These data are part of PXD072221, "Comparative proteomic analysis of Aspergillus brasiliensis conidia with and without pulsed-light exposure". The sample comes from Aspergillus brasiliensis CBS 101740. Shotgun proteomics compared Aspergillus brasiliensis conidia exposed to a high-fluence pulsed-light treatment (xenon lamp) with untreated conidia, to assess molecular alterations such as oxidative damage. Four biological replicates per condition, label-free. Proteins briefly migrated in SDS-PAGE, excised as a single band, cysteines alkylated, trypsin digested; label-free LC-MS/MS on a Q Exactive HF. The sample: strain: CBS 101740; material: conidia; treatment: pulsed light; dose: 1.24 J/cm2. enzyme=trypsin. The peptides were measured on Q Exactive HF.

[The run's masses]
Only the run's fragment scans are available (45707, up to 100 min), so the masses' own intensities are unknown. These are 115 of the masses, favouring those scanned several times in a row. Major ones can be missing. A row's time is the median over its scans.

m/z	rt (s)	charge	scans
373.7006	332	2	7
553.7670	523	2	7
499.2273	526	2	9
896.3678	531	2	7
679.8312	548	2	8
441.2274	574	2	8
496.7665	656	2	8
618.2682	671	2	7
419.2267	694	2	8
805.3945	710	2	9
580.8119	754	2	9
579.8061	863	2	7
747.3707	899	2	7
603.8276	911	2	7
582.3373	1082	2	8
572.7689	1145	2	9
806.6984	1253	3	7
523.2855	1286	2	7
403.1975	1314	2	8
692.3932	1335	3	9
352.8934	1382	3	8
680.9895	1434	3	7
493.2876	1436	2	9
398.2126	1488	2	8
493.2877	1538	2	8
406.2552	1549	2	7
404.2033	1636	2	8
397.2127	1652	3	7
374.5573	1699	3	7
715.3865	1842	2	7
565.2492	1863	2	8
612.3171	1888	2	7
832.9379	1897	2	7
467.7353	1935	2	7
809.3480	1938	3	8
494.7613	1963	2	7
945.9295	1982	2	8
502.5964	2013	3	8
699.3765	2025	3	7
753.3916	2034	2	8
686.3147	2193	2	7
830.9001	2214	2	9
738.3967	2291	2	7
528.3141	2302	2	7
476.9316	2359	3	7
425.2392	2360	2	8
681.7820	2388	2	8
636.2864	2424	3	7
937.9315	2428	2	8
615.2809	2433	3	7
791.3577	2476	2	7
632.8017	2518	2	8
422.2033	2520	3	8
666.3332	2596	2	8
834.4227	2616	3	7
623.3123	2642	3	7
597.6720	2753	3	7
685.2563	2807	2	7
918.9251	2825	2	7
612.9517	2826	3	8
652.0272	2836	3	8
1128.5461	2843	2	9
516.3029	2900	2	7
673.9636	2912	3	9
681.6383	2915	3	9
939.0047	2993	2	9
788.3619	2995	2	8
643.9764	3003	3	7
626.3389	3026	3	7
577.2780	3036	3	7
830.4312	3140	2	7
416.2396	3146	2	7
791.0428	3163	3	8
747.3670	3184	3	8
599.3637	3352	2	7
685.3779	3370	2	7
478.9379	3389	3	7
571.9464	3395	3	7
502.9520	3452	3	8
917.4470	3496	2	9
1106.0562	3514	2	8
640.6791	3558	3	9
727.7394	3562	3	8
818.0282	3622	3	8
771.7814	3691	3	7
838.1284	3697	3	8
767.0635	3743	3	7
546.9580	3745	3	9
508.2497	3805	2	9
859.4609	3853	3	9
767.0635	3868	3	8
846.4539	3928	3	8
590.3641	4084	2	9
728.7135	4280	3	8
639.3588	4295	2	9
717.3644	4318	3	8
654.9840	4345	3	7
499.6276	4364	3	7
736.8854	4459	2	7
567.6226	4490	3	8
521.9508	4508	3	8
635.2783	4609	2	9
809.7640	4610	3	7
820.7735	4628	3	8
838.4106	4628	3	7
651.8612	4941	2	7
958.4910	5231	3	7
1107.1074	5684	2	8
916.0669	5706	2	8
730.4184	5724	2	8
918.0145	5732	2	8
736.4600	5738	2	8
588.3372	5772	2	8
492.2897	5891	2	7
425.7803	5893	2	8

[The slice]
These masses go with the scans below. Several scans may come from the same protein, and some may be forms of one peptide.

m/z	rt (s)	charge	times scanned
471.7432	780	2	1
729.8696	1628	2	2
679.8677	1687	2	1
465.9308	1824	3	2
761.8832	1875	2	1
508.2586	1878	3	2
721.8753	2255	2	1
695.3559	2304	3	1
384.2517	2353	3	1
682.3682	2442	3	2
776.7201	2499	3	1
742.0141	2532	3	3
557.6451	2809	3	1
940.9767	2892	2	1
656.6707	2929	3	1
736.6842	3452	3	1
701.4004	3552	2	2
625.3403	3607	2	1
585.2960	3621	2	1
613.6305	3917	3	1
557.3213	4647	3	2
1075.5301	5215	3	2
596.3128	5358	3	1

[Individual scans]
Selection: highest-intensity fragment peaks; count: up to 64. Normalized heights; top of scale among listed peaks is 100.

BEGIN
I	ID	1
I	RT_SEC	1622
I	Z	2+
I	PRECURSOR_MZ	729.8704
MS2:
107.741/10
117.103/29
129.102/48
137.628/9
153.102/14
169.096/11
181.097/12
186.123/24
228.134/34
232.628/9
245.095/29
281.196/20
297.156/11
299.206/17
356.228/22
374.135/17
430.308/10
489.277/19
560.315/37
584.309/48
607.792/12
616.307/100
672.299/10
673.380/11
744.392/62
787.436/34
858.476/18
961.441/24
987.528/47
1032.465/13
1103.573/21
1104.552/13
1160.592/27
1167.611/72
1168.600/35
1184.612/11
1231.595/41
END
ID: VQPM[Oxidation]EANIASVQR
Posterior probability: 0.99
From: Thiamine-binding protein domain-containing protein (ASPBRDRAFT_37067, A0A1L9V1Q7)
Peaks accounted for: 228.134 b2; 374.135 int PM[Oxidation]E; 489.277 y4; 560.315 y5; 584.309 y11-CH4SO++; 607.792 y11-NH3++; 616.307 y11++; 672.299 b6; 787.436 y7; 858.476 y8; 987.528 y9; 1167.611 y11-CH4SO; 1231.595 y11

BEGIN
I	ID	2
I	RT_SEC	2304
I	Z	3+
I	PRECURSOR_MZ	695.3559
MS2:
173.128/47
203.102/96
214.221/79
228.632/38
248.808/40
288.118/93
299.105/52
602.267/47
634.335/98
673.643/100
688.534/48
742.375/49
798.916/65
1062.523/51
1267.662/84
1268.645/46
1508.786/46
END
ID: TEGLSITDPALDKVSEHGSK
Posterior probability: 0.60
Competing matches: something unlisted, probability 0.40
From: RuvB-like helicase (ASPBRDRAFT_30720, A0A1L9UH03), if the peptide is right
Peaks accounted for: 203.102 a2; 288.118 b3; 634.335 y12++; 742.375 y14++; 798.916 y15++; 1267.662 y12

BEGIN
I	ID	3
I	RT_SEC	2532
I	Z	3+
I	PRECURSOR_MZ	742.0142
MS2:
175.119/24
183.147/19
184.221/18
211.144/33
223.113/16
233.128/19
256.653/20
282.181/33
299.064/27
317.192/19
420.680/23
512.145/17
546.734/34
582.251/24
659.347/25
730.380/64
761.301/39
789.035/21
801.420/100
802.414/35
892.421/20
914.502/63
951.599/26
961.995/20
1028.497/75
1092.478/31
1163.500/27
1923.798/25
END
ID: ADRDESSPYAAM[Oxidation]LAAQDVAAR
Posterior probability: 0.90
From: 40S ribosomal protein S14 (ASPBRDRAFT_38605, A0A1L9UWW5)
Peaks accounted for: 175.119 y1; 317.192 y3; 420.680 b8-H2O++; 546.734 b10++; 582.251 b11++; 659.347 y6; 730.380 y7; 761.301 b7; 801.420 y8; 914.502 y9; 1163.500 b11

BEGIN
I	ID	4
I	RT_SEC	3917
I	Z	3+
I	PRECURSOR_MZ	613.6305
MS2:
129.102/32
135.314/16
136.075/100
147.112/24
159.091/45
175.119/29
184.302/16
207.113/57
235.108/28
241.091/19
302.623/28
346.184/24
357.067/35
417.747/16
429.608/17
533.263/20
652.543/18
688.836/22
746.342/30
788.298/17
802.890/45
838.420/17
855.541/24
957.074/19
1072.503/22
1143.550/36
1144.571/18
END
ID: YALDVIREC[Carbamidomethyl]ADAWEK
Posterior probability: 0.90
From: Inorganic pyrophosphatase (ASPBRDRAFT_117387, A0A1L9UVQ2)
Peaks accounted for: 129.102 y1-H2O; 136.075 immonium Y; 147.112 y1; 159.091 immonium W; 207.113 a2; 235.108 b2; 533.263 y4; 688.836 y11++; 746.342 y12++; 802.890 y13++; 838.420 y14++

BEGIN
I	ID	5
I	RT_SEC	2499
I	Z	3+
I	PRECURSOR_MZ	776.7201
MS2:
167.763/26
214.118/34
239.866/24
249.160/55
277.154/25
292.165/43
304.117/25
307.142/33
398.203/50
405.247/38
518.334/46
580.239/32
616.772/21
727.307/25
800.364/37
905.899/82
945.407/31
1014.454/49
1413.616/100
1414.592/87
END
ID: IYKIPDGKPENQFAFSGEC[Carbamidomethyl]K
Posterior probability: 0.90
From: Inorganic pyrophosphatase (ASPBRDRAFT_117387, A0A1L9UVQ2)
Peaks accounted for: 249.160 a2; 277.154 b2; 292.165 int YK; 307.142 y2; 398.203 int PDGK; 405.247 b3; 518.334 b4; 580.239 y5; 727.307 y6; 905.899 y16++; 945.407 y8; 1413.616 y12

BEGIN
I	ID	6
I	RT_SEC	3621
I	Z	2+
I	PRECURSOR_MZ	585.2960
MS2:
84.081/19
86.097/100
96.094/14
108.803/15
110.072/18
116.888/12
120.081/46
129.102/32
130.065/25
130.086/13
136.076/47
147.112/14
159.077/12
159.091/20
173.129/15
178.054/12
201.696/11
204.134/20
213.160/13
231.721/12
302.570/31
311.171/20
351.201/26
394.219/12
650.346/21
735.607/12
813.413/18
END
ID: EGGLYAEVFGK
Posterior probability: 0.99
From: SCD domain-containing protein (ASPBRDRAFT_137034, A0A1L9U5D4)
Peaks accounted for: 84.081 immonium K-NH3; 86.097 immonium L/I; 120.081 immonium F; 129.102 y1-H2O; 130.086 y1-NH3; 136.076 immonium Y; 147.112 y1; 159.077 a2; 204.134 y2; 351.201 y3; 650.346 y6; 813.413 y7

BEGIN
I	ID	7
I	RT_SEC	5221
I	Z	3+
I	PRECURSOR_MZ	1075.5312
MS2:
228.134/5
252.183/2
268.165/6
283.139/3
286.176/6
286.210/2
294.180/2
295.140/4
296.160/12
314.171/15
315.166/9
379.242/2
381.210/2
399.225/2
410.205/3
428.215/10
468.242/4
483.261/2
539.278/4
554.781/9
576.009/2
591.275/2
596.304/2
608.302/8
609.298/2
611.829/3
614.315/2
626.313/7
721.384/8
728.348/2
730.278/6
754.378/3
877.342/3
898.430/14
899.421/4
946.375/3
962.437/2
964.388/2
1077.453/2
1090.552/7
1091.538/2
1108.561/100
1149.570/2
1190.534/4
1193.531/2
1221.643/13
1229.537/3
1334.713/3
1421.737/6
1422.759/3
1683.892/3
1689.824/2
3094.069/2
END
ID: [Acetyl]-ASINPTLSTPANC[Carbamidomethyl]TADFSLIPIGSQSASFSK
Posterior probability: 0.90
From: Thiamine-binding protein domain-containing protein (ASPBRDRAFT_37067, A0A1L9V1Q7)
Peaks accounted for: 228.134 int IN; 268.165 int PIG; 283.139 int PAN; 286.176 a3; 296.160 b3-H2O; 314.171 b3; 315.166 int SIN; 381.210 y3; 399.225 int PTLS; 410.205 b4-H2O; 428.215 b4; 468.242 y4; 539.278 y5; 554.781 y11++; 608.302 b6-H2O; 609.298 b6-NH3; 626.313 b6; 721.384 b7-H2O; 754.378 y7; 898.430 y9; 1090.552 y11-H2O; 1091.538 y11-NH3; 1108.561 y11; 1149.570 y22++; 1221.643 y12; 1334.713 y13; 1421.737 y14; 1683.892 y16

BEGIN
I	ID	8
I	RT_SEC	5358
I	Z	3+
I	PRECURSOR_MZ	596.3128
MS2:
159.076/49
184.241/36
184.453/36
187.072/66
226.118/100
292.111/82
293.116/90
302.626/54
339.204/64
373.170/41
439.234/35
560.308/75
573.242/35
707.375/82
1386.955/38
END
ID: ADVSEAPFNVLVHLM[Oxidation]K selected as M+1
Posterior probability: 0.45
Competing matches: something unlisted, probability 0.55
From: SCD domain-containing protein (ASPBRDRAFT_137034, A0A1L9U5D4), if the peptide is right
Peaks accounted for: 159.076 a2; 187.072 b2; 373.170 b4; 573.242 b6; 707.375 y12++

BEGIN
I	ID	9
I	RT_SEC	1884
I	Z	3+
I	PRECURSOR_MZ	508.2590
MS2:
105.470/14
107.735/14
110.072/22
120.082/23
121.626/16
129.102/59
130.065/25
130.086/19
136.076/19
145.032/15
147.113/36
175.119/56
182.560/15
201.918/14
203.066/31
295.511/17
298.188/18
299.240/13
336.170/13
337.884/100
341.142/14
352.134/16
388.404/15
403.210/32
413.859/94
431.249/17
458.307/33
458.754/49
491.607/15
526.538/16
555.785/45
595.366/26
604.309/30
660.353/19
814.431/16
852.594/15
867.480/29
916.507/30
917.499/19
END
ID: SDLPGGESNAHGLLR
Posterior probability: 0.99
From: ER membrane protein complex subunit 1 (ASPBRDRAFT_150537, A0A1L9ULJ4)
Peaks accounted for: 110.072 immonium H; 175.119 y1; 203.066 b2; 298.188 y5++; 403.210 y12+++; 458.307 y4; 555.785 y11++; 595.366 y5; 604.309 y12++; 867.480 y8

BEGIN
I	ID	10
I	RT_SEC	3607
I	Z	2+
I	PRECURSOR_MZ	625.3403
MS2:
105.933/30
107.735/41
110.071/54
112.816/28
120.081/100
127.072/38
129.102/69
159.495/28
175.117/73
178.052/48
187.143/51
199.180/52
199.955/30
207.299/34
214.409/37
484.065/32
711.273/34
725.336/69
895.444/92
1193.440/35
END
ID: no reliable match

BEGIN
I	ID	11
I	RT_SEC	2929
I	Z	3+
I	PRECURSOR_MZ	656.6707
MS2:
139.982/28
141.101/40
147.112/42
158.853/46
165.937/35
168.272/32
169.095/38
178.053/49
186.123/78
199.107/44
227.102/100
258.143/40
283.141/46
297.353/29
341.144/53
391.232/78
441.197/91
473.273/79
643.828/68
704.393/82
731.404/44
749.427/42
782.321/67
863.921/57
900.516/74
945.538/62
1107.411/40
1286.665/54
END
ID: GAIPEVDPDEPVETKPFK
Posterior probability: 0.90
From: Cytochrome c oxidase subunit (ASPBRDRAFT_145572, A0A1L9UY20)
Peaks accounted for: 147.112 y1; 391.232 y3; 441.197 int PEVD; 473.273 y8++; 643.828 y11++; 731.404 y6-H2O; 749.427 y6; 863.921 y15++; 945.538 y8; 1286.665 y11

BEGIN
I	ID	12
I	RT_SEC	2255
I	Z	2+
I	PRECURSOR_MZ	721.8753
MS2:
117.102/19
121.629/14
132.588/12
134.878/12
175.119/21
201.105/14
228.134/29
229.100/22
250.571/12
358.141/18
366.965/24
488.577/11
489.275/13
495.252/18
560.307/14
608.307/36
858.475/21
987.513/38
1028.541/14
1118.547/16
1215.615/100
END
Compared with scan 1, the neutral mass is about 15.99 Da lighter. Shared peaks include that scan's b2, y4, y5, y8 and y9. Moved by the same mass, divided by the ion's charge: scan 1's y11 to 1215.615, y11++ to 608.307.
ID: VQPMEANIASVQR
Posterior probability: 0.99
From: Thiamine-binding protein domain-containing protein (ASPBRDRAFT_37067, A0A1L9V1Q7)
Peaks accounted for: 175.119 y1; 201.105 int PM-CO; 228.134 b2; 229.100 int PM; 358.141 int PME; 489.275 y4; 560.307 y5; 608.307 y11++; 858.475 y8; 987.513 y9; 1118.547 y10; 1215.615 y11

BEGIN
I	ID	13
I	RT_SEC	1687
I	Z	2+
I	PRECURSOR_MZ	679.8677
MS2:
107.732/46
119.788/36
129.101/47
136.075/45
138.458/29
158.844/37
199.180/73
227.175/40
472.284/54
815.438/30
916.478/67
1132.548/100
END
ID: ILSETTQNPSIR
Posterior probability: 0.90
From: Protein-serine/threonine kinase (ASPBRDRAFT_117509, A0A1L9UXH7)
Peaks accounted for: 199.180 a2; 227.175 b2; 472.284 y4; 815.438 y7; 916.478 y8; 1132.548 y10

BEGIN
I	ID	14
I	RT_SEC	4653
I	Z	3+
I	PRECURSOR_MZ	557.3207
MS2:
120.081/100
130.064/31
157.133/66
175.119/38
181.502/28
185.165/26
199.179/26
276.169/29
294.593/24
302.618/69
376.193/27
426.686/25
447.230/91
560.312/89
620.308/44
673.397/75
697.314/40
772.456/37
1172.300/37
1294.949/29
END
ID: ALESSISPIVILASNR
Posterior probability: 0.90
From: RuvB-like helicase (ASPBRDRAFT_30720, A0A1L9UH03)
Peaks accounted for: 157.133 a2; 175.119 y1; 376.193 y3; 447.230 y4; 560.312 y5; 673.397 y6; 772.456 y7

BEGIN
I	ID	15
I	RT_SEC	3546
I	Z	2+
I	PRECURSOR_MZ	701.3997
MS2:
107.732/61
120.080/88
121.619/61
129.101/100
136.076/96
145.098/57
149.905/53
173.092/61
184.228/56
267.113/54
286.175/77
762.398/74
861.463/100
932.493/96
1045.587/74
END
ID: TALALAVSQELGTK
Posterior probability: 0.90
From: RuvB-like helicase (ASPBRDRAFT_30720, A0A1L9UH03)
Peaks accounted for: 129.101 y1-H2O; 145.098 a2; 173.092 b2; 286.175 b3; 762.398 y7; 861.463 y8; 932.493 y9; 1045.587 y10

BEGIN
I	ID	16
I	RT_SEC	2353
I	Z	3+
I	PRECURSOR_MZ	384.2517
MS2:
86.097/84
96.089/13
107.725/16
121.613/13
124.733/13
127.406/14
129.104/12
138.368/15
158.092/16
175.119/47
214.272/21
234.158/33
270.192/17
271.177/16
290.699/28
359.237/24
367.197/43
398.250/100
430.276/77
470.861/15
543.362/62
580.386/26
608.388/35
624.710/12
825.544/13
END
ID: IRQPLLAALR
Posterior probability: 0.99
From: PCI domain-containing protein (ASPBRDRAFT_112510, A0A1L9V346)
Peaks accounted for: 86.097 immonium L/I; 158.092 y1-NH3; 175.119 y1; 270.192 b2; 271.177 y2-NH3; 359.237 y3; 398.250 b3; 430.276 y4; 543.362 y5; 608.388 b5

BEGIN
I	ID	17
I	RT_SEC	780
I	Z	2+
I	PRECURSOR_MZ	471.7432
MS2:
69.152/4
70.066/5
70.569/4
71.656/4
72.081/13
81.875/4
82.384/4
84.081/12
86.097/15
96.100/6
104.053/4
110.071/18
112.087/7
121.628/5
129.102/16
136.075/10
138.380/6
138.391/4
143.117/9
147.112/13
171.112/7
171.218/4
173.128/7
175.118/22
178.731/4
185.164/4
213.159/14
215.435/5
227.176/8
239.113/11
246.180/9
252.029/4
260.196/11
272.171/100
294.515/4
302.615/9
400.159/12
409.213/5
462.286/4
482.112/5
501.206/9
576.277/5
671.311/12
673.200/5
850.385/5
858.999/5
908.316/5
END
ID: AVTHFDPR
Posterior probability: 0.90
From: PCI domain-containing protein (ASPBRDRAFT_112510, A0A1L9V346)
Peaks accounted for: 70.066 immonium P; 72.081 immonium V; 110.071 immonium H; 112.087 immonium R-NH3; 143.117 a2; 171.112 b2; 175.118 y1; 239.113 int TH; 272.171 y2; 400.159 int HFD; 409.213 b4; 501.206 int THFD; 671.311 b6

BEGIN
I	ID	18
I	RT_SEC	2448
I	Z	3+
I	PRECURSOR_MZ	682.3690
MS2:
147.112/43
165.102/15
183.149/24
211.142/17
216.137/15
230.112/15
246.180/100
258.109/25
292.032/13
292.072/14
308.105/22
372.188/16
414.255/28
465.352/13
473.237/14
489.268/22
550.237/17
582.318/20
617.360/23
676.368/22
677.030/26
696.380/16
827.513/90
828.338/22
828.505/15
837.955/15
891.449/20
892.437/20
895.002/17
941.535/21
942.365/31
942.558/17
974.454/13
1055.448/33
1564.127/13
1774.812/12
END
ID: QEISKEEFLNPIKQDVK
Posterior probability: 0.99
From: Inorganic pyrophosphatase (ASPBRDRAFT_117387, A0A1L9UVQ2)
Peaks accounted for: 147.112 y1; 183.149 int PI-CO; 211.142 int PI; 230.112 a2; 246.180 y2; 258.109 b2; 372.188 int KQD; 414.255 y7++; 489.268 y4; 617.360 y5; 676.368 precursor-H2O+++; 827.513 y7; 837.955 y14++; 891.449 b15-H2O++; 941.535 y8; 974.454 b8-NH3

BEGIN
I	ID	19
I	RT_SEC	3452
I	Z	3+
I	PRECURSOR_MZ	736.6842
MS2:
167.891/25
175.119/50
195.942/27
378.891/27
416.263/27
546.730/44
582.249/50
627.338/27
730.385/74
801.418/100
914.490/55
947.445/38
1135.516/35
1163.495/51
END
Relative to scan 3, the neutral mass is about 15.99 Da lighter. Shared peaks include that scan's b10++, b11, b11++, y1, y7, y8 and y9.
ID: ADRDESSPYAAMLAAQDVAAR
Posterior probability: 0.90
From: 40S ribosomal protein S14 (ASPBRDRAFT_38605, A0A1L9UWW5)
Peaks accounted for: 175.119 y1; 416.263 y4; 546.730 b10++; 582.249 b11++; 730.385 y7; 801.418 y8; 914.490 y9; 1163.495 b11

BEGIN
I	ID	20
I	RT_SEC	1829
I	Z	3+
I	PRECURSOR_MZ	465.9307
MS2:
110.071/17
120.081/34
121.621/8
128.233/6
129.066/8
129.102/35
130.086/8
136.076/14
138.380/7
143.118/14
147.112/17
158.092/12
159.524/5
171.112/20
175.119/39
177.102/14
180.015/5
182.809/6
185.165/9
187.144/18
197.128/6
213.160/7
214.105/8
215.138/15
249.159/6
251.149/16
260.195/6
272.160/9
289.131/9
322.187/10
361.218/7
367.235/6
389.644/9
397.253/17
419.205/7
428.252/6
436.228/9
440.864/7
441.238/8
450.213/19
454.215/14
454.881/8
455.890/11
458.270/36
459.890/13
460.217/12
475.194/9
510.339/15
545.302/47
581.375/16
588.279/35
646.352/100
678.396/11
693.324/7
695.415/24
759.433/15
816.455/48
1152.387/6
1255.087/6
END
ID: C[Carbamidomethyl]KELGINALHIK
Posterior probability: 0.98
From: 40S ribosomal protein S14 (ASPBRDRAFT_38605, A0A1L9UWW5)
Peaks accounted for: 110.071 immonium H; 129.102 y1-H2O; 130.086 y1-NH3; 147.112 y1; 260.195 y2; 289.131 b2; 397.253 y3; 510.339 y4; 581.375 y5; 588.279 b5; 678.396 y6-NH3; 695.415 y6

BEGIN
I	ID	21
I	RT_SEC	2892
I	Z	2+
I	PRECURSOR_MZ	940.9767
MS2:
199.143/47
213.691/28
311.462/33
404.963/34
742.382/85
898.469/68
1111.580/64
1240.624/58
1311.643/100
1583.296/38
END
ID: AAGAEGIAENVGVPEAAAGAR
Posterior probability: 0.90
From: Elongation of fatty acids protein (ASPBRDRAFT_118307, A0A1L9URW9)
Peaks accounted for: 742.382 y8; 898.469 y10; 1111.580 y12; 1240.624 y13

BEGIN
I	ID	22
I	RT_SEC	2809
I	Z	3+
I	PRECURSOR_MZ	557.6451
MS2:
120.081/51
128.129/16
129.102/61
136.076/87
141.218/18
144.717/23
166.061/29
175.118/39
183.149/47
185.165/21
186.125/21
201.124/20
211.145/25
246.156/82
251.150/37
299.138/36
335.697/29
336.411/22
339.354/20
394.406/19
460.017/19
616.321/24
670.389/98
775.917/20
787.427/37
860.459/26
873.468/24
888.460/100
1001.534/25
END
ID: VAYRPATELPLVDAR
Posterior probability: 0.90
From: NmrA-like domain-containing protein (ASPBRDRAFT_43471, A0A1L9UKC6)
Peaks accounted for: 136.076 immonium Y; 175.118 y1; 183.149 int LP-CO; 211.145 int LP; 246.156 y2; 335.697 y6++; 670.389 y6; 860.459 a8; 888.460 b8; 1001.534 b9

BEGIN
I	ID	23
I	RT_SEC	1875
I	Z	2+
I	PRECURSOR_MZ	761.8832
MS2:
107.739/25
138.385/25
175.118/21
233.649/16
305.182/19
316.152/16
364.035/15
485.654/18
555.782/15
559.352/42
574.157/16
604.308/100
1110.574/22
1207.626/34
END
The same neutral mass as scan 9, in a different charge state and at about the same time. Shared peaks include scan 9's y1, y11++ and y12++.
ID: SDLPGGESNAHGLLR
Posterior probability: 0.60
Competing matches: something unlisted, probability 0.40
From: ER membrane protein complex subunit 1 (ASPBRDRAFT_150537, A0A1L9ULJ4), if the peptide is right
Peaks accounted for: 175.118 y1; 316.152 b3; 555.782 y11++; 604.308 y12++; 1110.574 y11; 1207.626 y12

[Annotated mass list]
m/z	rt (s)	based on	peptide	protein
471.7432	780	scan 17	AVTHFDPR	PCI domain-containing protein (A0A1L9V346)
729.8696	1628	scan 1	VQPM[Oxidation]EANIASVQR	Thiamine-binding protein domain-containing protein (A0A1L9V1Q7)
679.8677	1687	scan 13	ILSETTQNPSIR	Protein-serine/threonine kinase (A0A1L9UXH7)
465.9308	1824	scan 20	C[Carbamidomethyl]KELGINALHIK	40S ribosomal protein S14 (A0A1L9UWW5)
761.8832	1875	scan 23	SDLPGGESNAHGLLR (uncertain)	ER membrane protein complex subunit 1 (A0A1L9ULJ4), if the peptide is right
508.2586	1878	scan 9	SDLPGGESNAHGLLR	ER membrane protein complex subunit 1 (A0A1L9ULJ4)
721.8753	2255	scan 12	VQPMEANIASVQR	Thiamine-binding protein domain-containing protein (A0A1L9V1Q7)
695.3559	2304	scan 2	TEGLSITDPALDKVSEHGSK (uncertain)	RuvB-like helicase (A0A1L9UH03), if the peptide is right
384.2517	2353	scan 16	IRQPLLAALR	PCI domain-containing protein (A0A1L9V346)
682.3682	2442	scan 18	QEISKEEFLNPIKQDVK	Inorganic pyrophosphatase (A0A1L9UVQ2)
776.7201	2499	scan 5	IYKIPDGKPENQFAFSGEC[Carbamidomethyl]K	Inorganic pyrophosphatase (A0A1L9UVQ2)
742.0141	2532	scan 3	ADRDESSPYAAM[Oxidation]LAAQDVAAR	40S ribosomal protein S14 (A0A1L9UWW5)
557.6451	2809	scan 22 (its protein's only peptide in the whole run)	VAYRPATELPLVDAR	NmrA-like domain-containing protein (A0A1L9UKC6) (rests on one peptide)
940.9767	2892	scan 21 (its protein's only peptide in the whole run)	AAGAEGIAENVGVPEAAAGAR	Elongation of fatty acids protein (A0A1L9URW9) (rests on one peptide)
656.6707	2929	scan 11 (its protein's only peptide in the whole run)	GAIPEVDPDEPVETKPFK	Cytochrome c oxidase subunit (A0A1L9UY20) (rests on one peptide)
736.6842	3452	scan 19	ADRDESSPYAAMLAAQDVAAR	40S ribosomal protein S14 (A0A1L9UWW5)
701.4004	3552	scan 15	TALALAVSQELGTK	RuvB-like helicase (A0A1L9UH03)
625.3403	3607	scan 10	unknown	-
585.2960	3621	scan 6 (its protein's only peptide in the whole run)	EGGLYAEVFGK	SCD domain-containing protein (A0A1L9U5D4) (rests on one peptide)
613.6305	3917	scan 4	YALDVIREC[Carbamidomethyl]ADAWEK	Inorganic pyrophosphatase (A0A1L9UVQ2)
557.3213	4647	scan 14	ALESSISPIVILASNR	RuvB-like helicase (A0A1L9UH03)
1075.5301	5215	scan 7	[Acetyl]-ASINPTLSTPANC[Carbamidomethyl]TADFSLIPIGSQSASFSK	Thiamine-binding protein domain-containing protein (A0A1L9V1Q7)
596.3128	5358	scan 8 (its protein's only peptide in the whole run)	ADVSEAPFNVLVHLM[Oxidation]K selected as M+1 (only a guess)	SCD domain-containing protein (A0A1L9U5D4), if the peptide is right (rests on one peptide)

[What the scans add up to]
- Scans 1, 7 and 12: 2 peptides of Thiamine-binding protein domain-containing protein (ASPBRDRAFT_37067, A0A1L9V1Q7). These scans cover residues 2-32 and 96-108 of its 112 residues.
- Scans 3, 19 and 20: 2 peptides of 40S ribosomal protein S14 (ASPBRDRAFT_38605, A0A1L9UWW5). These scans cover residues 18-50 of its 105 residues.
- Scans 4, 5 and 18: 3 peptides of Inorganic pyrophosphatase (ASPBRDRAFT_117387, A0A1L9UVQ2). These scans cover residues 58-74, 192-211 and 215-229 of its 287 residues.
- Scans 14 and 15: 2 peptides of RuvB-like helicase (ASPBRDRAFT_30720, A0A1L9UH03). These scans cover residues 78-91 and 319-334 of its 458 residues. Scan 2 may belong here too.
- Scans 16 and 17: 2 peptides of PCI domain-containing protein (ASPBRDRAFT_112510, A0A1L9V346). These scans cover residues 177-184 and 332-341 of its 1112 residues.